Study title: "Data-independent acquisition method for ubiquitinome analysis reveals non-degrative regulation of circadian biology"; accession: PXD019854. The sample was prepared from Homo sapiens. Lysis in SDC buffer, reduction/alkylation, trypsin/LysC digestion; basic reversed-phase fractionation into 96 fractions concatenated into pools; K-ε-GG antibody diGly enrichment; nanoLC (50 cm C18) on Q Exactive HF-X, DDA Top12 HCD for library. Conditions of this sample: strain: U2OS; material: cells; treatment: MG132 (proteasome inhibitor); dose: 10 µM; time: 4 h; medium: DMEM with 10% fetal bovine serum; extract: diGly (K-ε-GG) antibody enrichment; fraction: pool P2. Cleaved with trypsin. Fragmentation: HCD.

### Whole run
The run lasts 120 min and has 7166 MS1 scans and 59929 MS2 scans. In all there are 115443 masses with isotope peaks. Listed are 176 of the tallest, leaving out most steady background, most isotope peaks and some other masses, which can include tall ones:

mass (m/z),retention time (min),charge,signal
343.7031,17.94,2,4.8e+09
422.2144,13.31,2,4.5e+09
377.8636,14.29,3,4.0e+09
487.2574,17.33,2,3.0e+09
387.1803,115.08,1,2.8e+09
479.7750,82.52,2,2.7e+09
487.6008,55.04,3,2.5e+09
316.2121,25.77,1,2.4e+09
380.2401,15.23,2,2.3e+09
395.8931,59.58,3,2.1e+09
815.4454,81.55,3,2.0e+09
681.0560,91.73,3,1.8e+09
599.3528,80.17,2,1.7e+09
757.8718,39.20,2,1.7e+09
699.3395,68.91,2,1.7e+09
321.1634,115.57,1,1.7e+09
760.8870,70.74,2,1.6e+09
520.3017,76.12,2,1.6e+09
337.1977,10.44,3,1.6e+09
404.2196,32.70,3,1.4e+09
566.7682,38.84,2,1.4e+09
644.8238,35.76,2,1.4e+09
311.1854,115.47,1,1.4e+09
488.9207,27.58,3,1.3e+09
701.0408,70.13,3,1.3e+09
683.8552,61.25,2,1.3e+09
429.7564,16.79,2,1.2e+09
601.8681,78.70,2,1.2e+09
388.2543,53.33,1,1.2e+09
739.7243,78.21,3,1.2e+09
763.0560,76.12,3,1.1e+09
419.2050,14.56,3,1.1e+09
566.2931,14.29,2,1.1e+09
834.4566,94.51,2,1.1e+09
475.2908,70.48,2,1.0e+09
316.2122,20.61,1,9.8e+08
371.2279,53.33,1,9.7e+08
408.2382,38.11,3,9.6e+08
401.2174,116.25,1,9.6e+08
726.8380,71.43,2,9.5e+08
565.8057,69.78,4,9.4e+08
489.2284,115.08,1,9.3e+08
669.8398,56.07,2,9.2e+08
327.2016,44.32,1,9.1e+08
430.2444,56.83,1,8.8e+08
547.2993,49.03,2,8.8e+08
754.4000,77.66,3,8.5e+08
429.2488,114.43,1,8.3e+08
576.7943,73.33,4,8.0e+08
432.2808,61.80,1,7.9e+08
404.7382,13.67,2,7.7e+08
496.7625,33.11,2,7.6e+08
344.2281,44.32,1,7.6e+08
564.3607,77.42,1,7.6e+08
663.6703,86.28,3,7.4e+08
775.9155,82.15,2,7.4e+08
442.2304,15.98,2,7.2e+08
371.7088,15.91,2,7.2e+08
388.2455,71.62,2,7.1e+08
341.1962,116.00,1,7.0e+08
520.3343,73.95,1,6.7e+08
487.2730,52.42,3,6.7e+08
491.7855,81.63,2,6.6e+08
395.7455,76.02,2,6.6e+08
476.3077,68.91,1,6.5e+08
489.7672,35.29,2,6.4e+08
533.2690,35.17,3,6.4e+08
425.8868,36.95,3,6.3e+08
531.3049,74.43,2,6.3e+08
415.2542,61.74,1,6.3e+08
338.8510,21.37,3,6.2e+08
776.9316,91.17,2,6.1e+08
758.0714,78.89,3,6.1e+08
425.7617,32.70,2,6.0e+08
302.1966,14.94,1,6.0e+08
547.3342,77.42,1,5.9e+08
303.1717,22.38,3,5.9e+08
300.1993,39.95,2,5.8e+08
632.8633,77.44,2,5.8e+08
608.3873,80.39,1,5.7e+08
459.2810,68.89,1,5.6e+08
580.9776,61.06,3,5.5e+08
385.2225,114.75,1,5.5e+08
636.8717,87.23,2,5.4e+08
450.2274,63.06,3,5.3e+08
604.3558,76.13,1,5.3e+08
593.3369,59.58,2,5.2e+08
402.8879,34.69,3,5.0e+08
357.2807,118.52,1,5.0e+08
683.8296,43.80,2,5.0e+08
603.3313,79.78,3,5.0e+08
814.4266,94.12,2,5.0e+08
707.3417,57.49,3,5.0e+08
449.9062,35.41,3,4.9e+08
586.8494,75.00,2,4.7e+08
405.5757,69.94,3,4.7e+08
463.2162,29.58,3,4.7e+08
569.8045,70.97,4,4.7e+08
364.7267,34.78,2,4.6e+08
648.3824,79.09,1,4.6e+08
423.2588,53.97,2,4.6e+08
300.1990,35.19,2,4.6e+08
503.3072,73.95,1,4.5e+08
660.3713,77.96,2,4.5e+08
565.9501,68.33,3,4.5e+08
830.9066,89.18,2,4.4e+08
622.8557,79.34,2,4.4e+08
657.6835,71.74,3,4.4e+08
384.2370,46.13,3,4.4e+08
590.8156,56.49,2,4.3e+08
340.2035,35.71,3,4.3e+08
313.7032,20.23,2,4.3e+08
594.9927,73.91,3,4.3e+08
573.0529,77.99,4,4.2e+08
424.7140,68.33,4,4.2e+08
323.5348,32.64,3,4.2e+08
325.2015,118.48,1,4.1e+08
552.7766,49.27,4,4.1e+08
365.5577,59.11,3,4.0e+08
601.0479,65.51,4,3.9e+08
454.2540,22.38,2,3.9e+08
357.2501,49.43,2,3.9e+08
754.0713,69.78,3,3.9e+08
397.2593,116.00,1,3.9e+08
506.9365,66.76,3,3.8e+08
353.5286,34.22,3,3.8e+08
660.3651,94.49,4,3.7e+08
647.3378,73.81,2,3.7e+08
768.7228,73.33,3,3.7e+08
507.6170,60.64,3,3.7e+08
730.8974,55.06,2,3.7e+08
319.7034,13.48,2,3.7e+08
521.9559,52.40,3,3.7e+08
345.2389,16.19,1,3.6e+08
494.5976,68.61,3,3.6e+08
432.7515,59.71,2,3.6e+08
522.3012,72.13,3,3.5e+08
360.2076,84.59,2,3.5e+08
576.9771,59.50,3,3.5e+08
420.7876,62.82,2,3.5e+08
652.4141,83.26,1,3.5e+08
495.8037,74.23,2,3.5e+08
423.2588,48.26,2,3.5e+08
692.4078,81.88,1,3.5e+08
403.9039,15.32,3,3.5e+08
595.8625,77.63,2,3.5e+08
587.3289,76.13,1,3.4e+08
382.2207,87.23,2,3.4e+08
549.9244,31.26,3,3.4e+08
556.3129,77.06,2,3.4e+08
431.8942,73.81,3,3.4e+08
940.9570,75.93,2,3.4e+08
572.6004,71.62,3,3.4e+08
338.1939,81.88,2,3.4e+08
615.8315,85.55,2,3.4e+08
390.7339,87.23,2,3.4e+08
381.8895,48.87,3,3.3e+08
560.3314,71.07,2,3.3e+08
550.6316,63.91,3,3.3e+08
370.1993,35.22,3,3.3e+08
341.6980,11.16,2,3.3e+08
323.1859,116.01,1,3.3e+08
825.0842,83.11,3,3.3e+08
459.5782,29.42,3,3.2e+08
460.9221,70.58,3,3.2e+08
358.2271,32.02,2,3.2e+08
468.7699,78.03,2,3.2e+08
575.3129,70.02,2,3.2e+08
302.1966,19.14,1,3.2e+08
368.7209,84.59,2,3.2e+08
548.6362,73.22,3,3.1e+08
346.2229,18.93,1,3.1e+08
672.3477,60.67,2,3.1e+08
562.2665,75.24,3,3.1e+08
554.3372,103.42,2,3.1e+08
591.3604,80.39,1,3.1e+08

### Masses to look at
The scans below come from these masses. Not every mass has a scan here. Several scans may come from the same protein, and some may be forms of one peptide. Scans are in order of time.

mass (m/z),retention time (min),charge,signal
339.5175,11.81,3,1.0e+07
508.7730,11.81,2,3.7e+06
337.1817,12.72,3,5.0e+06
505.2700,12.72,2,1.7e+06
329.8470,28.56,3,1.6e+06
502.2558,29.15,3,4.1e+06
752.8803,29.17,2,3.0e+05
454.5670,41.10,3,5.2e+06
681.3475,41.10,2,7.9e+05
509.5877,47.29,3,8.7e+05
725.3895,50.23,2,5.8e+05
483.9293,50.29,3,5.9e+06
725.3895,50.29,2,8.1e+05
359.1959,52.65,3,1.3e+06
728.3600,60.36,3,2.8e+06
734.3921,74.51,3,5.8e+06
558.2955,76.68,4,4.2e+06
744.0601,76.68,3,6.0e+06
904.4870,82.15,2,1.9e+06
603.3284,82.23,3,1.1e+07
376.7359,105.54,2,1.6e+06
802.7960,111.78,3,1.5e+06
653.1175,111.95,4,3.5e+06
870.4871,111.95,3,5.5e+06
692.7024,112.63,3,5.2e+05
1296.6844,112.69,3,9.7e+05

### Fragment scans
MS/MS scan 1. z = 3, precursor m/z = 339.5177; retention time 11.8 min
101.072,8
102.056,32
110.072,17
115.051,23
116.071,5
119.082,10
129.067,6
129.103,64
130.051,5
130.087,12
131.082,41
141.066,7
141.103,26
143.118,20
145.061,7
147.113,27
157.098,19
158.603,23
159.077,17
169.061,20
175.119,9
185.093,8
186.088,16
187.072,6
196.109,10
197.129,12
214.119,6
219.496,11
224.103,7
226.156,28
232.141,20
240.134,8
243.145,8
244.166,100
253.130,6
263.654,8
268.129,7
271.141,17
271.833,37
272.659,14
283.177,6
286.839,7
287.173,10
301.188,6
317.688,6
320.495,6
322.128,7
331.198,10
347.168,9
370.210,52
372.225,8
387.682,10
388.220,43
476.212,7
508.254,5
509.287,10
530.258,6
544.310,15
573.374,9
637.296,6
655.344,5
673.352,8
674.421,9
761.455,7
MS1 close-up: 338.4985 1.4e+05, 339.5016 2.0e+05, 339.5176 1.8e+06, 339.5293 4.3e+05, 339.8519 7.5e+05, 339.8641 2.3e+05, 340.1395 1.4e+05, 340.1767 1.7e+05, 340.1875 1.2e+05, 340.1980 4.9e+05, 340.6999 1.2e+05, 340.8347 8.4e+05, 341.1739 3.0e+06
Interpreted peaks: 147.113 is y1 +K, 244.166 is y2 +P, 331.198 is y3 +S, 388.220 is y4 +G, 544.310 is y6 +GV, 272.659 is y6++, 673.352 is y7 +E, 530.258 is b4, 129.103 is y1-H2O, 130.087 is y1-NH3, 226.156 is y2-H2O, 157.098 is y3-H2O++, 370.210 is y4-H2O, 263.654 is y6-H2O++, 655.344 is y7-H2O, 214.119 is int. GVG, 102.056 is imm(E)
Best hit: TK(+114.04)EGVGSPK
P(correct): 0.99

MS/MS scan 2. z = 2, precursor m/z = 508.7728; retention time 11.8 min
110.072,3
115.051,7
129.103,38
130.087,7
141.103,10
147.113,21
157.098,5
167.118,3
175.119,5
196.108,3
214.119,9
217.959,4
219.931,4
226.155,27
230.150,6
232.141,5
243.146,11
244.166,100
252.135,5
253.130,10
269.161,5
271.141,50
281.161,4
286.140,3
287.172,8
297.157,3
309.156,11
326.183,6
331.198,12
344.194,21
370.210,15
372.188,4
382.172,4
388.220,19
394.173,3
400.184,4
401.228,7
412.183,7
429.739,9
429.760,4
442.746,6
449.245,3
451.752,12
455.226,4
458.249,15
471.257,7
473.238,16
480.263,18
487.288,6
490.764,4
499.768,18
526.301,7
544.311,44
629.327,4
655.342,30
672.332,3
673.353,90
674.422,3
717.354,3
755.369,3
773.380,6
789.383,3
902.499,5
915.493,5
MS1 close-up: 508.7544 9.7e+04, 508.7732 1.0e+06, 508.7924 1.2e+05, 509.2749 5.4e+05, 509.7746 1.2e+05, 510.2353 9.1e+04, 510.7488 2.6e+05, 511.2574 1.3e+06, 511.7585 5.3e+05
Same neutral mass as scan 1, at another charge and at about the same time. Recurring here: that scan's y1, y2, y3, y4, y6 and y7.
Interpreted peaks: 147.113 is y1 +K, 244.166 is y2 +P, 331.198 is y3 +S, 388.220 is y4 +G, 487.288 is y5 +V, 544.311 is y6 +G, 673.353 is y7 +E, 915.493 is y8 +K(+114.04), 458.249 is y8++, 344.194 is b2 +TK(+114.04), 473.238 is b3 +E, 629.327 is b5 +GV, 773.380 is b7 +GS, 129.103 is y1-H2O, 130.087 is y1-NH3, 226.155 is y2-H2O, 370.210 is y4-H2O, 526.301 is y6-H2O, 655.342 is y7-H2O, 449.245 is y8-H2O++, 326.183 is b2-H2O, 455.226 is b3-H2O, 755.369 is b7-H2O, 499.768 is parent-H2O++, 157.098 is int. GV, 214.119 is int. GVG, 286.140 is int. EGV, 372.188 is int. K(+114.04)E
Best hit: TK(+114.04)EGVGSPK
P(correct): 0.99

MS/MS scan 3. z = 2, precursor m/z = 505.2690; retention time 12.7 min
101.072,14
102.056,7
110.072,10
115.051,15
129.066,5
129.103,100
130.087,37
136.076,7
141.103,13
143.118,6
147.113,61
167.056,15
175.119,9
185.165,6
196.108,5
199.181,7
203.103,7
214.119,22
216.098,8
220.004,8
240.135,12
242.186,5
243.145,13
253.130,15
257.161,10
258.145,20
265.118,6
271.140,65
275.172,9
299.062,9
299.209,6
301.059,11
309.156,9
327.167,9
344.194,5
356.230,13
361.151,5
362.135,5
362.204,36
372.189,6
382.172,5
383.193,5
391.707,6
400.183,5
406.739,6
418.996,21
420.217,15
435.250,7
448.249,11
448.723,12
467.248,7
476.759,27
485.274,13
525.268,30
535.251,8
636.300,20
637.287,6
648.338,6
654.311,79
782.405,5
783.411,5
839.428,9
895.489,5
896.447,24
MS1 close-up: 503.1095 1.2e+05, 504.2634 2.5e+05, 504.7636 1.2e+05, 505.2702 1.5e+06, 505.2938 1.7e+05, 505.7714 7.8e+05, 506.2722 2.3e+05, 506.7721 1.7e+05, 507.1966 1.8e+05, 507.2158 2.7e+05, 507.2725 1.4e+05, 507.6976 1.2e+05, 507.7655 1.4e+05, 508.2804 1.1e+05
Interpreted peaks: 147.113 is y1 +K, 275.172 is y2 +Q, 362.204 is y3 +S, 525.268 is y4 +Y, 654.311 is y5 +E, 896.447 is y6 +K(+114.04), 356.230 is b2 +LK(+114.04), 485.274 is b3 +E, 648.338 is b4 +Y, 129.103 is y1-H2O, 130.087 is y1-NH3, 257.161 is y2-H2O, 258.145 is y2-NH3, 344.194 is y3-H2O, 636.300 is y5-H2O, 637.287 is y5-NH3, 535.251 is int. K(+114.04)EY, 101.072 is imm(Q), 102.056 is imm(E), 136.076 is imm(Y)
Best hit: LK(+114.04)EYSQK
P(correct): 0.99

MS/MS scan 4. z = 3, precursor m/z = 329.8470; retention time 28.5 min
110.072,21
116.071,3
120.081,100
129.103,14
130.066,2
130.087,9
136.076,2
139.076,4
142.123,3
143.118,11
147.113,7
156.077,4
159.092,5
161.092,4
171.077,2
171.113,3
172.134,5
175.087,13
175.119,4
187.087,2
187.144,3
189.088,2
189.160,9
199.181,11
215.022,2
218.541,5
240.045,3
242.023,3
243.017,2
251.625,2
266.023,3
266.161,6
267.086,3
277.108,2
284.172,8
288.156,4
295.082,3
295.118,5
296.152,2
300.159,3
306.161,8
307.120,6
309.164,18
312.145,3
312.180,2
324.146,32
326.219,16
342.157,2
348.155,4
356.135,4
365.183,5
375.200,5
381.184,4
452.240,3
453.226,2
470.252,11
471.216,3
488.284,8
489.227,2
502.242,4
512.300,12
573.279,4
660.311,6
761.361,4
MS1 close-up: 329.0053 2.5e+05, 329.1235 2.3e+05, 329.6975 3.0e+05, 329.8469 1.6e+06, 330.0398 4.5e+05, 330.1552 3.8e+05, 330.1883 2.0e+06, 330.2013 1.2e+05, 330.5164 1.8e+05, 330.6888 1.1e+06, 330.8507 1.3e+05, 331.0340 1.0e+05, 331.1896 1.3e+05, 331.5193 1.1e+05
Interpreted peaks: 147.113 is y1 +K, 365.183 is y2 +W(+31.99), 502.242 is y3 +H, 251.625 is y3++, 573.279 is y4 +A, 660.311 is y5 +S, 761.361 is y6 +T, 381.184 is y6++, 312.180 is b6++, 129.103 is y1-H2O, 130.087 is y1-NH3, 348.155 is y2-NH3, 199.181 is a2, 110.072 is imm(H), 159.092 is imm(W)
Best hit: LITSAHW(+31.99)K
P(correct): 0.75

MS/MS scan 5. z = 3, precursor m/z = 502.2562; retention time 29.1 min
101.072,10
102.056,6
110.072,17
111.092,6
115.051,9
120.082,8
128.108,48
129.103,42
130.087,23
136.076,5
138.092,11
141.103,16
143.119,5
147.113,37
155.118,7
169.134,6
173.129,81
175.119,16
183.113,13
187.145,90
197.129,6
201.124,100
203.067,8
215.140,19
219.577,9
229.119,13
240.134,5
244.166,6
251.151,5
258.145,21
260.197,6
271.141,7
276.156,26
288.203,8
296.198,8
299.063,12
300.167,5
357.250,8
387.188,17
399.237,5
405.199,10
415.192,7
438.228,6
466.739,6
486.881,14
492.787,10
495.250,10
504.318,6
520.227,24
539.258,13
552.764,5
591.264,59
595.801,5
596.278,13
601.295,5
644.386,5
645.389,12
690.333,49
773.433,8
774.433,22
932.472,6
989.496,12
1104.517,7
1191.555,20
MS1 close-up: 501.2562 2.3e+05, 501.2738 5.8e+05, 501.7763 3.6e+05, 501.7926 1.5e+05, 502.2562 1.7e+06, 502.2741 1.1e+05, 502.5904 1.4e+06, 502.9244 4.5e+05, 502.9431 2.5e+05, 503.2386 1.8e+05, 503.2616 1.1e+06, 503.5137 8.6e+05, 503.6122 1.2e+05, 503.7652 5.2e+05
Interpreted peaks: 147.113 is y1 +K, 276.156 is y2 +E, 405.199 is y3 +E, 520.227 is y4 +D, 591.264 is y5 +A, 690.333 is y6 +V, 932.472 is y7 +K(+114.04), 466.739 is y7++, 989.496 is y8 +G, 495.250 is y8++, 1104.517 is y9 +D, 552.764 is y9++, 1191.555 is y10 +S, 596.278 is y10++, 201.124 is b2 +VT, 129.103 is y1-H2O, 130.087 is y1-NH3, 258.145 is y2-H2O, 387.188 is y3-H2O, 183.113 is b2-H2O, 296.198 is b3-H2O, 173.129 is a2, 187.145 is int. TI-CO, 197.129 is int. TI-H2O, 203.067 is int. SD, 215.140 is int. TI, 300.167 is int. GK(+114.04), 399.237 is int. GK(+114.04)V, 415.192 is int. DGK(+114.04), 102.056 is imm(E)
Best hit: VTISDGK(+114.04)VADEEK
P(correct): 0.99

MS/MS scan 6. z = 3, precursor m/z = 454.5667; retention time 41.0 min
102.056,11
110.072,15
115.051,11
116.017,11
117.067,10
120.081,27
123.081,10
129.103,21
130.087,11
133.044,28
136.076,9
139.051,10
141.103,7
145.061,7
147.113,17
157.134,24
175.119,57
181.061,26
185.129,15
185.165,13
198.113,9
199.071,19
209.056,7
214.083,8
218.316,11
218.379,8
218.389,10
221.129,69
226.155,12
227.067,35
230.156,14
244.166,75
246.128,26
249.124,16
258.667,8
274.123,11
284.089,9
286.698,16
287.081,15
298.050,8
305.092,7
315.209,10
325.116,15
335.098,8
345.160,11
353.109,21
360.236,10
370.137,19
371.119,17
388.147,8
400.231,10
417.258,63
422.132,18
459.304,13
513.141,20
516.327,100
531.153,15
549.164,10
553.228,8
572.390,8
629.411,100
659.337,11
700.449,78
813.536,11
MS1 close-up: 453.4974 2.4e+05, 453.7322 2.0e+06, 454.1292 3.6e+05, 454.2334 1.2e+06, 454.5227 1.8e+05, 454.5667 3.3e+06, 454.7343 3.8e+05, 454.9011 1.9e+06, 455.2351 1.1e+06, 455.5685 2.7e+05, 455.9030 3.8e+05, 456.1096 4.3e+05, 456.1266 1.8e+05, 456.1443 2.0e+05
Interpreted peaks: 175.119 is y1 +R, 417.258 is y2 +K(+114.04), 516.327 is y3 +V, 258.667 is y3++, 629.411 is y4 +L, 315.209 is y4++, 700.449 is y5 +A, 813.536 is y6 +L, 549.164 is b5, 400.231 is y2-NH3, 227.067 is b2-H2O, 284.089 is b3-H2O, 371.119 is b4-H2O, 531.153 is b5-H2O, 102.056 is a1, 117.067 is int. GS-CO, 145.061 is int. GS, 157.134 is int. LA-CO, 185.129 is int. LA, 246.128 is int. C(+57.02)L-CO, 274.123 is int. C(+57.02)L, 287.081 is int. GSC(+57.02)-H2O, 305.092 is int. GSC(+57.02), 345.160 is int. C(+57.02)LA, 133.044 is imm(C(cam))
Best hit: EDGSC(+57.02)LALVK(+114.04)R
P(correct): 0.99

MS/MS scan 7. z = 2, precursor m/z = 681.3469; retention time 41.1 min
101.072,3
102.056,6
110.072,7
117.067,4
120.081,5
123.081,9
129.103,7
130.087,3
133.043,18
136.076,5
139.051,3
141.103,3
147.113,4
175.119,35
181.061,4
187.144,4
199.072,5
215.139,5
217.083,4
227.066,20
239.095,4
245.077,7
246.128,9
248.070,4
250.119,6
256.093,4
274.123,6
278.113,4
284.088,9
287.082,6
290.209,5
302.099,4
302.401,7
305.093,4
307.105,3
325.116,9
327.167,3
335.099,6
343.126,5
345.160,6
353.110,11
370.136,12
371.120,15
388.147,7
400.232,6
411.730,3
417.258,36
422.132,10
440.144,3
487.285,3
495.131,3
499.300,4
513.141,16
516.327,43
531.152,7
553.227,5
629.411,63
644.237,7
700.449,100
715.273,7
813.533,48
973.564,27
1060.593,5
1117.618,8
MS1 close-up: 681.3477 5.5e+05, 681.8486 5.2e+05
The same neutral mass as scan 6, in a different charge state and at about the same time. Shared peaks include scan 6's y1, y2, y3, y4, y5 and y6.
Interpreted peaks: 175.119 is y1 +R, 417.258 is y2 +K(+114.04), 516.327 is y3 +V, 629.411 is y4 +L, 700.449 is y5 +A, 813.533 is y6 +L, 973.564 is y7 +C(+57.02), 487.285 is y7++, 1060.593 is y8 +S, 1117.618 is y9 +G, 245.077 is b2 +ED, 302.099 is b3 +G, 400.232 is y2-NH3, 499.300 is y3-NH3, 227.066 is b2-H2O, 284.088 is b3-H2O, 371.120 is b4-H2O, 531.152 is b5-H2O, 644.237 is b6-H2O, 715.273 is b7-H2O, 102.056 is a1, 217.083 is a2, 246.128 is int. C(+57.02)L-CO, 248.070 is int. SC(+57.02), 274.123 is int. C(+57.02)L, 287.082 is int. GSC(+57.02)-H2O, 305.093 is int. GSC(+57.02), 345.160 is int. C(+57.02)LA, 133.043 is imm(C(cam))
Best hit: EDGSC(+57.02)LALVK(+114.04)R
P(correct): 0.99

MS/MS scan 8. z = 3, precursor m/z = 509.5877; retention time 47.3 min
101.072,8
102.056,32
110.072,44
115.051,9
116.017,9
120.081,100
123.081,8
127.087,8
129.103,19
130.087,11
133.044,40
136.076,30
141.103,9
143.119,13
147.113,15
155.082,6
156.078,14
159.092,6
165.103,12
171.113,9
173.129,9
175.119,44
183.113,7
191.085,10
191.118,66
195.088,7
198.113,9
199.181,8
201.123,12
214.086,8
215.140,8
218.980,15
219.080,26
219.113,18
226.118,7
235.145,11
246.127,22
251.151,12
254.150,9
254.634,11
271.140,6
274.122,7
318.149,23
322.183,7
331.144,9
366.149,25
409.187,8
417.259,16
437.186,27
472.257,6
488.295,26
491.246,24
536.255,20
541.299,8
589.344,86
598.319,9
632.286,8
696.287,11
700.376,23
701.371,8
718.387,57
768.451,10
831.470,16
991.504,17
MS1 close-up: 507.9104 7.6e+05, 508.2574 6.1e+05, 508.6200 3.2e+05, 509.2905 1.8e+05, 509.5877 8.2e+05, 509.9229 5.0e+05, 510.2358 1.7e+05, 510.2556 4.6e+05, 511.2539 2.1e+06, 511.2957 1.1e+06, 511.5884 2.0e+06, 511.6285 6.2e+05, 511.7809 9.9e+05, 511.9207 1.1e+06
Interpreted peaks: 175.119 is y1 +R, 417.259 is y2 +K(+114.04), 488.295 is y3 +A, 589.344 is y4 +T, 718.387 is y5 +E, 831.470 is y6 +I, 991.504 is y7 +C(+57.02), 219.113 is b2 +AF, 366.149 is b3 +M(+15.99), 437.186 is b4 +A, 536.255 is b5 +V, 696.287 is b6 +C(+57.02), 700.376 is y5-H2O, 472.257 is b5-CH4SO, 632.286 is b6-CH4SO, 191.118 is a2, 143.119 is int. AV-CO, 171.113 is int. AV, 191.085 is int. M(+15.99)A-CO, 219.080 is int. M(+15.99)A, 246.127 is int. C(+57.02)I-CO, 274.122 is int. C(+57.02)I, 318.149 is int. M(+15.99)AV, 331.144 is int. AVC(+57.02), 102.056 is imm(E), 120.081 is imm(F), 133.044 is imm(C(cam))
Best hit: AFM(+15.99)AVC(+57.02)IETAK(+114.04)R
P(correct): 0.99

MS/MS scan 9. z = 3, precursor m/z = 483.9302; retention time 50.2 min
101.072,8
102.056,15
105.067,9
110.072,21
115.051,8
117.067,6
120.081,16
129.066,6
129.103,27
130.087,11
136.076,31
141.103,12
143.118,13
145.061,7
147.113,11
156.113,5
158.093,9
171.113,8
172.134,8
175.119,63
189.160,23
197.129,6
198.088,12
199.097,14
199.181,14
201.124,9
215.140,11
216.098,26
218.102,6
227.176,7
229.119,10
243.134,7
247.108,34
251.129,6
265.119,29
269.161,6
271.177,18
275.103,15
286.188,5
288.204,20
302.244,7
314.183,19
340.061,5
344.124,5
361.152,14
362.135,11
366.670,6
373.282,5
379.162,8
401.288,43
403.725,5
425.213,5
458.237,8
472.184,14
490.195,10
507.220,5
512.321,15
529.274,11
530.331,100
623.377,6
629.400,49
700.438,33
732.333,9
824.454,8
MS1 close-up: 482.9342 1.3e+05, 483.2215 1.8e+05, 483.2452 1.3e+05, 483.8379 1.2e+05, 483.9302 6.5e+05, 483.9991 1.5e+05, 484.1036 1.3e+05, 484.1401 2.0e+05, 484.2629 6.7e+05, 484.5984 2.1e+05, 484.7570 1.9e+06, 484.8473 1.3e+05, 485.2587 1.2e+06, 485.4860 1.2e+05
Interpreted peaks: 175.119 is y1 +R, 288.204 is y2 +L, 401.288 is y3 +I, 530.331 is y4 +E, 629.400 is y5 +V, 700.438 is y6 +A, 158.093 is y1-NH3, 271.177 is y2-NH3, 512.321 is y4-H2O, 275.103 is b2-H2O, 362.135 is b3-H2O, 490.195 is b4-H2O, 732.333 is b5-H2O, 366.670 is b5-H2O++, 102.056 is a1, 265.119 is a2, 143.118 is int. AV-CO, 171.113 is int. AV, 198.088 is int. SQ-H2O, 199.181 is int. IL-CO, 201.124 is int. VE-CO, 215.140 is int. EI-CO, 216.098 is int. SQ, 227.176 is int. IL, 229.119 is int. VE, 243.134 is int. EI, 286.188 is int. K(+114.04)A-CO, 314.183 is int. K(+114.04)A, 361.152 is int. YSQ-H2O, 379.162 is int. YSQ, 458.237 is int. SQK(+114.04), 529.274 is int. SQK(+114.04)A, 101.072 is imm(Q), 136.076 is imm(Y)
Best hit: EYSQK(+114.04)AVEILR
P(correct): 0.99

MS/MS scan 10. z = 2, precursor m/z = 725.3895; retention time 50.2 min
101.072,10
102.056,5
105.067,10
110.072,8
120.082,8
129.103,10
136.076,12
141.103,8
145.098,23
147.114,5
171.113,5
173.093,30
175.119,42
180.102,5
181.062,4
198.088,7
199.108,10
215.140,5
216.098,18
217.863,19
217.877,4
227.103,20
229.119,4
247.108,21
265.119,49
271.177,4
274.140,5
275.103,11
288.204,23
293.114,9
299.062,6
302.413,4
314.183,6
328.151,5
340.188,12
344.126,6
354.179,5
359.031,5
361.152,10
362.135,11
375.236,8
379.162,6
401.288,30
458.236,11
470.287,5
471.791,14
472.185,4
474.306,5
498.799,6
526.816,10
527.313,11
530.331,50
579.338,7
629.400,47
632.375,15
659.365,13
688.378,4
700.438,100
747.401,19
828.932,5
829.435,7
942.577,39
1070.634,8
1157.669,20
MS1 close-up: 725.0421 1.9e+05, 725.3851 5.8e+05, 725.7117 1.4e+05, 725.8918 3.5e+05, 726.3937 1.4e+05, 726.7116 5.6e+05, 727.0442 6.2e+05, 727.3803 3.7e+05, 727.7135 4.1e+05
Same neutral mass as scan 9, at another charge and at about the same time. Shared peaks include that scan's y1, y2, y3, y4, y5 and y6.
Interpreted peaks: 175.119 is y1 +R, 288.204 is y2 +L, 401.288 is y3 +I, 530.331 is y4 +E, 629.400 is y5 +V, 700.438 is y6 +A, 942.577 is y7 +K(+114.04), 471.791 is y7++, 1070.634 is y8 +Q, 1157.669 is y9 +S, 579.338 is y9++, 293.114 is b2 +EY, 271.177 is y2-NH3, 526.816 is y8-H2O++, 527.313 is y8-NH3++, 275.103 is b2-H2O, 362.135 is b3-H2O, 102.056 is a1, 265.119 is a2, 171.113 is int. AV, 198.088 is int. SQ-H2O, 216.098 is int. SQ, 229.119 is int. VE, 314.183 is int. K(+114.04)A, 361.152 is int. YSQ-H2O, 379.162 is int. YSQ, 458.236 is int. SQK(+114.04), 101.072 is imm(Q), 136.076 is imm(Y)
Best hit: EYSQK(+114.04)AVEILR
P(correct): 0.99

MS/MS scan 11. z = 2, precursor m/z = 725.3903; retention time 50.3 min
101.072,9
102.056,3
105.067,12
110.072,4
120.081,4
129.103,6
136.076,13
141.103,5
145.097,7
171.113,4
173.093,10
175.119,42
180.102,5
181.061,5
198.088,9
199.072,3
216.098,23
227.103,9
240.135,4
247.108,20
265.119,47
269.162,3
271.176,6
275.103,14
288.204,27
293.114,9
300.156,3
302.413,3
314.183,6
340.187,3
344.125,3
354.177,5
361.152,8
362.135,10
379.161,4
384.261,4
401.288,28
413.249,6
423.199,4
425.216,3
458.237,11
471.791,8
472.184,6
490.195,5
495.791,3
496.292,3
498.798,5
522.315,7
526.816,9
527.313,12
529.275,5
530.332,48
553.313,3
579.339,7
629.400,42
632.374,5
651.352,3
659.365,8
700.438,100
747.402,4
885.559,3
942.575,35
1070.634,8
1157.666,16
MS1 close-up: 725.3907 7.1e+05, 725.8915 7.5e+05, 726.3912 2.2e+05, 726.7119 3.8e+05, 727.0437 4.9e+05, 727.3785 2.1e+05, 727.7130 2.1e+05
Same precursor as scan 10 and at about the same time. Shared peaks include that scan's y4, y5, y6, y7, y7++, y8, y9 and y9++.
Interpreted peaks: 175.119 is y1 +R, 288.204 is y2 +L, 401.288 is y3 +I, 530.332 is y4 +E, 629.400 is y5 +V, 700.438 is y6 +A, 942.575 is y7 +K(+114.04), 471.791 is y7++, 1070.634 is y8 +Q, 1157.666 is y9 +S, 579.339 is y9++, 293.114 is b2 +EY, 271.176 is y2-NH3, 384.261 is y3-NH3, 526.816 is y8-H2O++, 275.103 is b2-H2O, 362.135 is b3-H2O, 490.195 is b4-H2O, 102.056 is a1, 265.119 is a2, 171.113 is int. AV, 198.088 is int. SQ-H2O, 216.098 is int. SQ, 300.156 is int. AVE, 314.183 is int. K(+114.04)A, 361.152 is int. YSQ-H2O, 379.161 is int. YSQ, 413.249 is int. K(+114.04)AV, 458.237 is int. SQK(+114.04), 529.275 is int. SQK(+114.04)A, 101.072 is imm(Q), 136.076 is imm(Y), 527.313 is y8-H2O++ isotope
Best hit: EYSQK(+114.04)AVEILR
P(correct): 0.99

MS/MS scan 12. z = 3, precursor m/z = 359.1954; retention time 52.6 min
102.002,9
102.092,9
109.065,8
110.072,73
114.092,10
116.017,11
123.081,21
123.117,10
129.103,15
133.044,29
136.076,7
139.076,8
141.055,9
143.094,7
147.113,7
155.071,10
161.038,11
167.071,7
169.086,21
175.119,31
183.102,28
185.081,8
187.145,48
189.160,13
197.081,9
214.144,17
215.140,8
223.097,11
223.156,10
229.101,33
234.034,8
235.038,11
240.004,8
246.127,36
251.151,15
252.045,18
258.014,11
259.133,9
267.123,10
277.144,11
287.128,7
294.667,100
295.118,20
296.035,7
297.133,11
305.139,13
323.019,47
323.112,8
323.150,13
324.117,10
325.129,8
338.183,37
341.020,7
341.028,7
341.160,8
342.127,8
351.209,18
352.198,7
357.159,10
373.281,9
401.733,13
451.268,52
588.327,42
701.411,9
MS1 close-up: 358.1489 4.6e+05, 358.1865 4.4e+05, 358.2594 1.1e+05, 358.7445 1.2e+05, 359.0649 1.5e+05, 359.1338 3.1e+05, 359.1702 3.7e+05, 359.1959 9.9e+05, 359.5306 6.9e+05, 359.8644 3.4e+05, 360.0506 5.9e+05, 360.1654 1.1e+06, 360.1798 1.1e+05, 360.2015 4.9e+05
Interpreted peaks: 175.119 is y1 +R, 338.183 is y2 +Y, 451.268 is y3 +I, 588.327 is y4 +H, 294.667 is y4++, 701.411 is y5 +L, 351.209 is y5++, 401.733 is y6++ +T, 357.159 is b3-H2O, 133.044 is a1, 246.127 is a2, 187.145 is int. LT-CO, 215.140 is int. LT, 223.156 is int. LH-CO, 251.151 is int. LH, 352.198 is int. TLH, 110.072 is imm(H), 136.076 is imm(Y)
Best hit: C(+57.02)LTLHIYR
P(correct): 0.99

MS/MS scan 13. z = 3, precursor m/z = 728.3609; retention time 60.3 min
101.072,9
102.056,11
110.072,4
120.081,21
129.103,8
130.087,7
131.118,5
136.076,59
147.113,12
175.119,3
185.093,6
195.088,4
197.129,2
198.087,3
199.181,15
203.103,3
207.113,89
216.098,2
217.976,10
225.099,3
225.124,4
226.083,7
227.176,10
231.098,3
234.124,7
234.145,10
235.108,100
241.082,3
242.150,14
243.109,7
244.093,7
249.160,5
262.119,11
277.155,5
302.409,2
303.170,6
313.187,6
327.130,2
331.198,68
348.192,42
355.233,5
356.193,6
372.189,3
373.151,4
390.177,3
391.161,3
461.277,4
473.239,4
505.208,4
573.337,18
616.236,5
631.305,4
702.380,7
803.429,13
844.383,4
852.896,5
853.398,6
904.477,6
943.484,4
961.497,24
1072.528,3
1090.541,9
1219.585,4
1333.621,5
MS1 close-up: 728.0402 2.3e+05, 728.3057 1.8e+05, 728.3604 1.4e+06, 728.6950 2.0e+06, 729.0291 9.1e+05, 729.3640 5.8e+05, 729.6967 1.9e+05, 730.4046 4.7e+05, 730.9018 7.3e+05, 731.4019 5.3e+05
Interpreted peaks: 147.113 is y1 +K, 234.145 is y2 +S, 331.198 is y3 +P, 573.337 is y4 +K(+114.04), 702.380 is y5 +E, 803.429 is y6 +T, 904.477 is y7 +T, 961.497 is y8 +G, 1090.541 is y9 +E, 1219.585 is y10 +E, 1333.621 is y11 +N, 235.108 is b2 +AY, 348.192 is b3 +L, 461.277 is b4 +L, 129.103 is y1-H2O, 130.087 is y1-NH3, 313.187 is y3-H2O, 943.484 is y8-H2O, 1072.528 is y9-H2O, 852.896 is y14-H2O++, 207.113 is a2, 185.093 is int. PS, 199.181 is int. LL-CO, 203.103 is int. TT, 216.098 is int. NE-CO, 226.083 is int. NE-H2O, 227.176 is int. LL, 231.098 is int. TE, 234.124 is int. NF-CO, 242.150 is int. LQ, 243.109 is int. QN, 244.093 is int. NE, 249.160 is int. YL-CO, 262.119 is int. NF, 277.155 is int. YL, 355.233 is int. LLQ, 356.193 is int. LQN, 372.189 is int. EK(+114.04), 373.151 is int. FNE-H2O, 390.177 is int. QNF, 391.161 is int. FNE, 473.239 is int. TEK(+114.04), 505.208 is int. NFNE, 101.072 is imm(Q), 102.056 is imm(E), 120.081 is imm(F), 136.076 is imm(Y), 853.398 is y14-H2O++ isotope
Best hit: AYLLQNFNEEGTTEK(+114.04)PSK
P(correct): 0.99

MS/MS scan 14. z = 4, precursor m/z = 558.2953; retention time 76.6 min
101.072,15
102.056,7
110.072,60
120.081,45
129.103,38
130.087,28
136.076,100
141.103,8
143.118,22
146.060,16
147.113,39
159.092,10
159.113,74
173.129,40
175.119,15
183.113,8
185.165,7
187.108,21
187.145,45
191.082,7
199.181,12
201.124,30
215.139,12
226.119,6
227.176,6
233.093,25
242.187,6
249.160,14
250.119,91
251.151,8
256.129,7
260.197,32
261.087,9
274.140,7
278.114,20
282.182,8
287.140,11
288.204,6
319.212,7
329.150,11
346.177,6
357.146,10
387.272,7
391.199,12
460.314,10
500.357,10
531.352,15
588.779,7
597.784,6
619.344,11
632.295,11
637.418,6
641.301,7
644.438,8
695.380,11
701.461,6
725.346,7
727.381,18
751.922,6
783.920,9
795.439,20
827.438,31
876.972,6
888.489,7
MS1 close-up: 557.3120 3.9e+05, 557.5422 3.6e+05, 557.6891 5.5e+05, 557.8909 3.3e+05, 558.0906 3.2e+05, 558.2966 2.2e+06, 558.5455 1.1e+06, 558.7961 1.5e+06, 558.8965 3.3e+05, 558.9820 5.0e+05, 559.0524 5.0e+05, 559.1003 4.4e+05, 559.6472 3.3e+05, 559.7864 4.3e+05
Interpreted peaks: 147.113 is y1 +K, 260.197 is y2 +I, 187.145 is y3++ +I, 460.314 is y4 +S, 531.352 is y5 +A, 644.438 is y6 +L, 619.344 is y11++, 727.381 is y13++ +SE, 783.920 is y14++ +L, 827.438 is y15++ +S, 876.972 is y16++ +V, 278.114 is b2 +NY, 391.199 is b3 +L, 129.103 is y1-H2O, 130.087 is y1-NH3, 242.187 is y2-H2O, 695.380 is y13-CH4SO++, 751.922 is y14-CH4SO++, 795.439 is y15-CH4SO++, 261.087 is b2-NH3, 250.119 is a2, 159.113 is int. SV-CO, 173.129 is int. LS-CO, 183.113 is int. LS-H2O, 187.108 is int. SV, 199.181 is int. II-CO, 201.124 is int. LS, 215.139 is int. TL, 227.176 is int. II, 256.129 is int. SVS-H2O, 274.140 is int. SVS, 102.056 is imm(E), 110.072 is imm(H), 136.076 is imm(Y)
Best hit: NYLSVSLSEHHM(+15.99)ATLASIIK
P(correct): 0.99

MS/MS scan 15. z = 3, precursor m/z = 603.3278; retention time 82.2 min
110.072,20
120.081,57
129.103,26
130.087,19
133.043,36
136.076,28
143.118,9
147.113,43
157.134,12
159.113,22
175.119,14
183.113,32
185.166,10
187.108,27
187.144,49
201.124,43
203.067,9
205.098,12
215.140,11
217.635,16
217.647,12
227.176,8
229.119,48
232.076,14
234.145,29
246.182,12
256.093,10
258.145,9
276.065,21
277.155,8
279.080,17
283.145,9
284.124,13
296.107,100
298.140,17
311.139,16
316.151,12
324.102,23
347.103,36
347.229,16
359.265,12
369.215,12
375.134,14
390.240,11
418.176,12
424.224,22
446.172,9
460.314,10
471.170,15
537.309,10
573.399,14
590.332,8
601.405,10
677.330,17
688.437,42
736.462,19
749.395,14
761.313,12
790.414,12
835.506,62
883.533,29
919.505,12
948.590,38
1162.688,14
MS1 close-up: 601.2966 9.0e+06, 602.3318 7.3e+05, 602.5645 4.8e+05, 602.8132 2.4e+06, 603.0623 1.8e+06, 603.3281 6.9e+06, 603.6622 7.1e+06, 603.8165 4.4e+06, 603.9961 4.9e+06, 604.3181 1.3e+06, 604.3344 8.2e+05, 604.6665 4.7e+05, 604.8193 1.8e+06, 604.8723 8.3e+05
Interpreted peaks: 147.113 is y1 +K, 246.182 is y2 +V, 359.265 is y3 +L, 601.405 is y4 +K(+114.04), 688.437 is y5 +S, 835.506 is y6 +F, 948.590 is y7 +L, 1162.688 is y9 +DV, 229.119 is b2 +LD, 316.151 is b3 +S, 761.313 is b7, 129.103 is y1-H2O, 130.087 is y1-NH3, 298.140 is b3-H2O, 201.124 is a2, 258.145 is int. SVA, 347.103 is int. AC(+57.02)D, 375.134 is int. C(+57.02)DV, 418.176 is int. SVAC(+57.02), 446.172 is int. VAC(+57.02)D, 590.332 is int. LFSK(+114.04), 120.081 is imm(F), 133.043 is imm(C(cam))
Best hit: LDSVAC(+57.02)DVLFSK(+114.04)LVK
P(correct): 0.99
Likely co-fragmented peptide: C(+57.02)YFYLLISK, charge 2, m/z 603.82; its peaks: 234.145 is y2, 324.102 is b2, 347.229 is y3, 460.314 is y4, 471.170 is b3, 573.399 is y5, 736.462 is y6, 883.533 is y7

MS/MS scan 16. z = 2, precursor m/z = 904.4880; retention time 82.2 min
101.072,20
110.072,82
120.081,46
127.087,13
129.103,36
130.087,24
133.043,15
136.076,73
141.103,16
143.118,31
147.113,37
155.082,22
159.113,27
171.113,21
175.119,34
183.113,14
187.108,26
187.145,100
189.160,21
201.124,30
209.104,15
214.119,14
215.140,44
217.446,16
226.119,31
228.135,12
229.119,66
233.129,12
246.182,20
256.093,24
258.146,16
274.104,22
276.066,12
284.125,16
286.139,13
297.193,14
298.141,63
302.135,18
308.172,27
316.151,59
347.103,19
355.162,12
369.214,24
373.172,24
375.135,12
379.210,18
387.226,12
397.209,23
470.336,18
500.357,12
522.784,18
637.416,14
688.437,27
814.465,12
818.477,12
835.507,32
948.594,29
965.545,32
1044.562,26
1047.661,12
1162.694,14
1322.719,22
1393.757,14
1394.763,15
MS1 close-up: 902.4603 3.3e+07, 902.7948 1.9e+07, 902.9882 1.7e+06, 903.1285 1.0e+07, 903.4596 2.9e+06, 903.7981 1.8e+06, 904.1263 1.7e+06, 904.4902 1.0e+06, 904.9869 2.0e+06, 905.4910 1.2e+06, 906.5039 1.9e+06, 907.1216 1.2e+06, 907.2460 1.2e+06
The same neutral mass as scan 15, in a different charge state and at about the same time. The peaks in common include that scan's b2, b3, y1, y2, y5, y6, y7 and y9.
Interpreted peaks: 147.113 is y1 +K, 246.182 is y2 +V, 688.437 is y5 +SK(+114.04)L, 835.507 is y6 +F, 948.594 is y7 +L, 1047.661 is y8 +V, 1162.694 is y9 +D, 1322.719 is y10 +C(+57.02), 1393.757 is y11 +A, 229.119 is b2 +LD, 316.151 is b3 +S, 129.103 is y1-H2O, 130.087 is y1-NH3, 818.477 is y6-NH3, 298.141 is b3-H2O, 397.209 is b4-H2O, 201.124 is a2, 258.146 is int. SVA, 284.125 is int. DSV-H2O, 302.135 is int. DSV, 347.103 is int. AC(+57.02)D, 373.172 is int. DSVA, 375.135 is int. C(+57.02)DV, 120.081 is imm(F), 133.043 is imm(C(cam)), 1394.763 is y11 isotope
Best hit: LDSVAC(+57.02)DVLFSK(+114.04)LVK
P(correct): 0.99

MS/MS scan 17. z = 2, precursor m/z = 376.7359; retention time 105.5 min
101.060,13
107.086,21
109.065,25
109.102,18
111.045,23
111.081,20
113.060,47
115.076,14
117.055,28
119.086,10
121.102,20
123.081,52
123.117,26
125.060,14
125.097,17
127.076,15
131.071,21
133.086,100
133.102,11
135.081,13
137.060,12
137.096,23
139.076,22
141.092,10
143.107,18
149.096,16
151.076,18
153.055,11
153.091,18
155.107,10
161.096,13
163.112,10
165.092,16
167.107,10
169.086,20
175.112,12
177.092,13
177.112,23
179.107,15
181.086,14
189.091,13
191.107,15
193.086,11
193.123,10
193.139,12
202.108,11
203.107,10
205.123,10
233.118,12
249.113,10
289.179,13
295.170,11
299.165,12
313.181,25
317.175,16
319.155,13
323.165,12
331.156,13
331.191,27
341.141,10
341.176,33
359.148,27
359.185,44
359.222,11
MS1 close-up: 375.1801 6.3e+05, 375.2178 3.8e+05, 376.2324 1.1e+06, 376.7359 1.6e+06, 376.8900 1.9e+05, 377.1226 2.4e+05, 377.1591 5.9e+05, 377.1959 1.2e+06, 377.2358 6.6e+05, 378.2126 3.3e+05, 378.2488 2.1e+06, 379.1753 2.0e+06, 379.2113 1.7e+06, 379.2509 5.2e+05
Interpreted peaks: nothing assigned
Best hit: unknown

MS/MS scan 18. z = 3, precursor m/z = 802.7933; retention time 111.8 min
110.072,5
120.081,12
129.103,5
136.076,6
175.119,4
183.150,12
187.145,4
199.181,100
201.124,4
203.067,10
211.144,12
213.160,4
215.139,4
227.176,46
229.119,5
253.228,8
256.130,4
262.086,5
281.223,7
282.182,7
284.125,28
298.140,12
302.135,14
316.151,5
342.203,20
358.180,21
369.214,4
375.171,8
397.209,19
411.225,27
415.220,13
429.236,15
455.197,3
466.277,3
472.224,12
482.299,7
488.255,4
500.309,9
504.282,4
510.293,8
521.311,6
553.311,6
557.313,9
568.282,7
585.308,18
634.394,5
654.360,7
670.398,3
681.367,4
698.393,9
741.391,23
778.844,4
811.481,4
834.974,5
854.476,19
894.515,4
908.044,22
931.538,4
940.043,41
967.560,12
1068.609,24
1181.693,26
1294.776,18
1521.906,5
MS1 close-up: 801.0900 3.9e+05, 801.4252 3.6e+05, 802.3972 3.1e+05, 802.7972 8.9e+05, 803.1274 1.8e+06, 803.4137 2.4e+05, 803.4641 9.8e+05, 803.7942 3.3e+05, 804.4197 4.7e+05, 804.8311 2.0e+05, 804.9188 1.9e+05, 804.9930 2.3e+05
Interpreted peaks: 466.277 is y3 +YRK, 553.311 is y4 +S, 654.360 is y5 +T, 741.391 is y6 +S, 854.476 is y7 +L, 967.560 is y8 +L, 1068.609 is y9 +T, 1181.693 is y10 +L, 1294.776 is y11 +L, 1521.906 is y13 +NL, 834.974 is y14++ +M(+15.99), 940.043 is y16++ +PL, 227.176 is b2 +LI, 342.203 is b3 +D, 429.236 is b4 +S, 129.103 is y1-H2O, 908.044 is y16-CH4SO++, 411.225 is b4-H2O, 510.293 is b5-H2O, 199.181 is a2, 183.150 is int. PL-CO, 187.145 is int. LT-CO, 201.124 is int. LS, 203.067 is int. DS, 211.144 is int. PL, 215.139 is int. LT, 229.119 is int. ID, 262.086 is int. M(+15.99)N, 284.125 is int. DSV-H2O, 298.140 is int. IDS-H2O, 302.135 is int. DSV, 316.151 is int. IDS, 358.180 is int. PLM(+15.99), 375.171 is int. LM(+15.99)N, 415.220 is int. IDSV, 472.224 is int. PLM(+15.99)N, 488.255 is int. LM(+15.99)NL, 585.308 is int. PLM(+15.99)NL, 698.393 is int. PLM(+15.99)NLL, 136.076 is imm(Y)
Best hit: LIDSVPLM(+15.99)NLLLTLLSTSYRK
P(correct): 0.99

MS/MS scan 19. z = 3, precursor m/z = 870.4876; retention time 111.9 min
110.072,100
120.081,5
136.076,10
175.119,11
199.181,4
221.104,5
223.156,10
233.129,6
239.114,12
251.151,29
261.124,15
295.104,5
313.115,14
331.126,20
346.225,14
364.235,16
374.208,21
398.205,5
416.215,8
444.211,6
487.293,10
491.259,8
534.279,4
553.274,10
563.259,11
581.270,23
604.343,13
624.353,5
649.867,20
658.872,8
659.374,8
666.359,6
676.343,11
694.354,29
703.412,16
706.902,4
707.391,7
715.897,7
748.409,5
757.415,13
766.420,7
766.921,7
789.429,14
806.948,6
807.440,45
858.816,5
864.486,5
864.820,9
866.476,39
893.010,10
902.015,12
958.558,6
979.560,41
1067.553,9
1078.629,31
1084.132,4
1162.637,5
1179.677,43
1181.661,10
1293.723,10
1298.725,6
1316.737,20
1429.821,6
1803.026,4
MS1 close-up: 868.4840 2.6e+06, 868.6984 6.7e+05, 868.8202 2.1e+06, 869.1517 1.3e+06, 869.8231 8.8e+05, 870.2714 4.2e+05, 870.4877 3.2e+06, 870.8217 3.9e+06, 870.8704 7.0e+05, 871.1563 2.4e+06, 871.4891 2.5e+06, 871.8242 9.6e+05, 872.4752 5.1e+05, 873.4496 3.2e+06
Interpreted peaks: 175.119 is y1 +R, 491.259 is y4 +NTT, 604.343 is y5 +L, 703.412 is y6 +V, 866.476 is y7 +Y, 979.560 is y8 +L, 1078.629 is y9 +V, 1179.677 is y10 +T, 1316.737 is y11 +H, 658.872 is y11++, 1429.821 is y12 +I, 1803.026 is y15 +PYI, 902.015 is y15++, 958.558 is y16++ +I, 331.126 is b3 +ESN, 444.211 is b4 +I, 581.270 is b5 +H, 694.354 is b6 +L, 807.440 is b7 +I, 1067.553 is b9 +PY, 534.279 is b9++, 1293.723 is b11 +II, 715.897 is b12++ +H, 766.420 is b13++ +T, 1298.725 is y11-H2O, 649.867 is y11-H2O++, 706.902 is y12-NH3++, 893.010 is y15-H2O++, 313.115 is b3-H2O, 563.259 is b5-H2O, 676.343 is b6-H2O, 789.429 is b7-H2O, 1162.637 is b10-H2O, 757.415 is b13-H2O++, 806.948 is b14-H2O++, 416.215 is a4, 553.274 is a5, 666.359 is a6, 864.486 is parent-H2O+++, 864.820 is parent-NH3+++, 221.104 is int. HT-H2O, 223.156 is int. IH-CO, 233.129 is int. PY-CO, 239.114 is int. HT, 251.151 is int. IH, 261.124 is int. PY, 364.235 is int. IHL, 374.208 is int. IPY, 487.293 is int. LIPY, 624.353 is int. PYIIH, 110.072 is imm(H), 136.076 is imm(Y), 659.374 is y11++ isotope, 766.921 is b13++ isotope
Best hit: ESNIHLIPYIIHTVLYVLNTTR
P(correct): 0.99

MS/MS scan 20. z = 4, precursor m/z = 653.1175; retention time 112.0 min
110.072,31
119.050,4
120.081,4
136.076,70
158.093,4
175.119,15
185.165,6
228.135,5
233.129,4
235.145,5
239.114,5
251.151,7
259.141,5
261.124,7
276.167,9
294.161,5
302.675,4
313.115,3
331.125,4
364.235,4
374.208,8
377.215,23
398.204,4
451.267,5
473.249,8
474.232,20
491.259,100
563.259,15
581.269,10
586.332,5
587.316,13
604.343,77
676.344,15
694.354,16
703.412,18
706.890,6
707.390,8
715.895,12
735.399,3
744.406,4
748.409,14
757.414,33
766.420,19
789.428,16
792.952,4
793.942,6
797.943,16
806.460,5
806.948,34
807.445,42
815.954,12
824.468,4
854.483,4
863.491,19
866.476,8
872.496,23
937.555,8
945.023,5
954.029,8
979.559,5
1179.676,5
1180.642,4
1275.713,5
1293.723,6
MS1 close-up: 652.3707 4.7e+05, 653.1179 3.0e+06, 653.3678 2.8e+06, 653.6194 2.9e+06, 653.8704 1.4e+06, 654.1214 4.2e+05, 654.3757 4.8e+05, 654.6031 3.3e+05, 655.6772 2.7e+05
The same neutral mass as scan 19, at another charge and at about the same time. The peaks in common include scan 19's b13++, y1, y4, y5, y6, y7, y8 and y10.
Interpreted peaks: 175.119 is y1 +R, 276.167 is y2 +T, 377.215 is y3 +T, 491.259 is y4 +N, 604.343 is y5 +L, 302.675 is y5++, 703.412 is y6 +V, 866.476 is y7 +Y, 979.559 is y8 +L, 1179.676 is y10 +TV, 331.125 is b3 +ESN, 581.269 is b5 +IH, 694.354 is b6 +L, 807.445 is b7 +I, 1180.642 is b10 +PYI, 1293.723 is b11 +I, 715.895 is b12++ +H, 766.420 is b13++ +T, 815.954 is b14++ +V, 872.496 is b15++ +L, 954.029 is b16++ +Y, 158.093 is y1-NH3, 259.141 is y2-NH3, 473.249 is y4-H2O, 474.232 is y4-NH3, 586.332 is y5-H2O, 587.316 is y5-NH3, 294.161 is y5-NH3++, 313.115 is b3-H2O, 563.259 is b5-H2O, 676.344 is b6-H2O, 789.428 is b7-H2O, 1275.713 is b11-H2O, 706.890 is b12-H2O++, 757.414 is b13-H2O++, 806.948 is b14-H2O++, 863.491 is b15-H2O++, 945.023 is b16-H2O++, 228.135 is int. NI, 233.129 is int. PY-CO, 239.114 is int. HT, 251.151 is int. IH, 261.124 is int. PY, 364.235 is int. IHL, 374.208 is int. IPY, 451.267 is int. IHTV, 110.072 is imm(H), 136.076 is imm(Y), 707.390 is b12-H2O++ isotope
Best hit: ESNIHLIPYIIHTVLYVLNTTR
P(correct): 0.99

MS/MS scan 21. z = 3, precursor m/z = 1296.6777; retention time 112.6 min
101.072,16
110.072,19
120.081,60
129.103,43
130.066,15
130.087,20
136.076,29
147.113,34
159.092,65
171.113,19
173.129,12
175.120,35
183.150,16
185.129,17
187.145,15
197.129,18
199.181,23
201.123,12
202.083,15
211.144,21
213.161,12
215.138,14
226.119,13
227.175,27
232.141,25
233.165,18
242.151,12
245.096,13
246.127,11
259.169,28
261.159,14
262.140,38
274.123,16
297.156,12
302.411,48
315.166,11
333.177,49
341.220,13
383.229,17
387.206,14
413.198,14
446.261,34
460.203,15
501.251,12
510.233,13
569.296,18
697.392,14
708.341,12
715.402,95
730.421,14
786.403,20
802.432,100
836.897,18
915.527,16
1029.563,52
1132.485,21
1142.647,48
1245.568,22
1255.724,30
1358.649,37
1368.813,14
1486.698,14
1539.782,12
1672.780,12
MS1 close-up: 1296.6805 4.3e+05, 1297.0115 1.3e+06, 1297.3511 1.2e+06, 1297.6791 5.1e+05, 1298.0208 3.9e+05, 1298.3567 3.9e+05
Interpreted peaks: 147.113 is y1 +K, 262.140 is y2 +D, 333.177 is y3 +A, 446.261 is y4 +L, 715.402 is y7 +PTA, 802.432 is y8 +S, 1029.563 is y10 +NL, 1142.647 is y11 +L, 1255.724 is y12 +I, 1368.813 is y13 +L, 1132.485 is b10, 1245.568 is b11 +L, 1358.649 is b12 +L, 708.341 is b13++ +G, 1486.698 is b14 +A, 1672.780 is b15 +W, 836.897 is b15++, 129.103 is y1-H2O, 130.087 is y1-NH3, 315.166 is y3-H2O, 697.392 is y7-H2O, 101.072 is a2, 171.113 is int. LG, 173.129 is int. SL-CO, 185.129 is int. AL, 199.181 is int. LL-CO, 201.123 is int. SL, 202.083 is int. NS, 227.175 is int. LL, 233.165 is int. LF-CO, 242.151 is int. QL, 246.127 is int. C(+57.02)L-CO, 261.159 is int. LF, 274.123 is int. C(+57.02)L, 341.220 is int. LLN, 383.229 is int. PTAL, 387.206 is int. C(+57.02)LL, 460.203 is int. WC(+57.02)L, 501.251 is int. C(+57.02)LLN, 569.296 is int. PTALAD, 110.072 is imm(H), 120.081 is imm(F), 136.076 is imm(Y), 159.092 is imm(W)
Best hit: AGGEHYQNFQLLGAWC(+57.02)LLNSLFLILNLSPTALADK
P(correct): 0.99

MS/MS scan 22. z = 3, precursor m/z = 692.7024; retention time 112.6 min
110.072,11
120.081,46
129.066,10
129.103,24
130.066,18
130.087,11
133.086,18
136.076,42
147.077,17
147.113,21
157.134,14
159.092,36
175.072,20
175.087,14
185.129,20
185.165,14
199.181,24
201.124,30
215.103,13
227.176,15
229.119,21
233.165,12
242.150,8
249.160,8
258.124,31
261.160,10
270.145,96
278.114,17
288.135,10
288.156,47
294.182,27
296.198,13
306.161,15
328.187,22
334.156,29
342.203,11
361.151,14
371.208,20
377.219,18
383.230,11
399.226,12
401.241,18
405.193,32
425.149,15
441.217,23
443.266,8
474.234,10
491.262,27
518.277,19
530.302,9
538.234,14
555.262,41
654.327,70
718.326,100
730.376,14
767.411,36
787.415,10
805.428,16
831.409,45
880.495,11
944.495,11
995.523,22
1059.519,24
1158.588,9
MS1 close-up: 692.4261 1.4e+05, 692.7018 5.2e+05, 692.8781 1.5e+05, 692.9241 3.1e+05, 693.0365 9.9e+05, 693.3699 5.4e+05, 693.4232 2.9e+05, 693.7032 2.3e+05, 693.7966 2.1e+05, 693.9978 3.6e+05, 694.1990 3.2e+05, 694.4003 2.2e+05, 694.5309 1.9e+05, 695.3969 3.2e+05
Interpreted peaks: 147.113 is y1 +K, 294.182 is y2 +F, 441.217 is y3 +M(+15.99), 555.262 is y4 +N, 718.326 is y5 +Y, 831.409 is y6 +I, 944.495 is y7 +L, 1059.519 is y8 +D, 1158.588 is y9 +V, 175.072 is b2 +SS, 288.156 is b3 +L, 401.241 is b4 +L, 805.428 is b7 +FWA, 129.103 is y1-H2O, 130.087 is y1-NH3, 377.219 is y3-CH4SO, 491.262 is y4-CH4SO, 538.234 is y4-NH3, 654.327 is y5-CH4SO, 767.411 is y6-CH4SO, 880.495 is y7-CH4SO, 995.523 is y8-CH4SO, 270.145 is b3-H2O, 383.230 is b4-H2O, 530.302 is b5-H2O, 787.415 is b7-H2O, 147.077 is a2, 157.134 is int. AL-CO, 185.129 is int. AL, 199.181 is int. LL-CO, 201.124 is int. SL, 215.103 is int. VD, 227.176 is int. LL, 229.119 is int. DL, 233.165 is int. LF-CO, 258.124 is int. WA, 261.160 is int. LF, 278.114 is int. YN, 306.161 is int. FW-CO, 328.187 is int. LVD, 334.156 is int. FW, 342.203 is int. DLI, 371.208 is int. WAL, 399.226 is int. ALVD, 405.193 is int. FWA, 425.149 is int. YNM(+15.99), 518.277 is int. LFWA, 120.081 is imm(F), 136.076 is imm(Y), 159.092 is imm(W)
Best hit: SSLLFWALVDLIYNM(+15.99)FK
P(correct): 0.99

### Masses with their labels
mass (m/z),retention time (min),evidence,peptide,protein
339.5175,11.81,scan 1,TK(+114.04)EGVGSPK,UBR4
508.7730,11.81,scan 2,TK(+114.04)EGVGSPK,UBR4
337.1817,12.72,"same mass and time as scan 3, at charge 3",LK(+114.04)EYSQK,UBR4
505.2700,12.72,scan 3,LK(+114.04)EYSQK,UBR4
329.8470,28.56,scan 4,LITSAHW(+31.99)K (uncertain),"UBR4, if the peptide is right"
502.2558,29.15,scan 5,VTISDGK(+114.04)VADEEK,UBR4
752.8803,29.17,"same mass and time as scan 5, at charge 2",VTISDGK(+114.04)VADEEK,UBR4
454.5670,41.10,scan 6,EDGSC(+57.02)LALVK(+114.04)R,UBR4
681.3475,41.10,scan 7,EDGSC(+57.02)LALVK(+114.04)R,UBR4
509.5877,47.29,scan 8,AFM(+15.99)AVC(+57.02)IETAK(+114.04)R,UBR4
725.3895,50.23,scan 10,EYSQK(+114.04)AVEILR,UBR4
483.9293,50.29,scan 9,EYSQK(+114.04)AVEILR,UBR4
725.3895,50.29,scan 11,EYSQK(+114.04)AVEILR,UBR4
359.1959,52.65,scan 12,C(+57.02)LTLHIYR,UBR4
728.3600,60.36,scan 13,AYLLQNFNEEGTTEK(+114.04)PSK,UBR4
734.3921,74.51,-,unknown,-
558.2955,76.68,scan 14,NYLSVSLSEHHM(+15.99)ATLASIIK,UBR4
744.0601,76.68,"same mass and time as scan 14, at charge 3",NYLSVSLSEHHM(+15.99)ATLASIIK,UBR4
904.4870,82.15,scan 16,LDSVAC(+57.02)DVLFSK(+114.04)LVK,UBR4
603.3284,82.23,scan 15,LDSVAC(+57.02)DVLFSK(+114.04)LVK,UBR4
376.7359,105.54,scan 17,unknown,-
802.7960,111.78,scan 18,LIDSVPLM(+15.99)NLLLTLLSTSYRK,UBR4
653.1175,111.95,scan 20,ESNIHLIPYIIHTVLYVLNTTR,UBR4
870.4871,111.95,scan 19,ESNIHLIPYIIHTVLYVLNTTR,UBR4
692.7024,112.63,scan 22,SSLLFWALVDLIYNM(+15.99)FK,UBR4
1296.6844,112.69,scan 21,AGGEHYQNFQLLGAWC(+57.02)LLNSLFLILNLSPTALADK,UBR4

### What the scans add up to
- Scans 1, 2, 3, 5, 6, 7, 8, 9, 10, 11, 12, 13, 14, 15, 16, 18, 19, 20, 21 and 22: 14 peptides of E3 ubiquitin-protein ligase UBR4 (UBR4, Q5T4S7). These scans cover residues 398-432, 451-459, 524-544, 672-691, 948-962, 1175-1192, 1720-1730, 1770-1782, 3430-3437, 3486-3498, 4308-4319, 4984-5005 and 5092-5108 of its 5183 residues. Scan 4 may belong here too.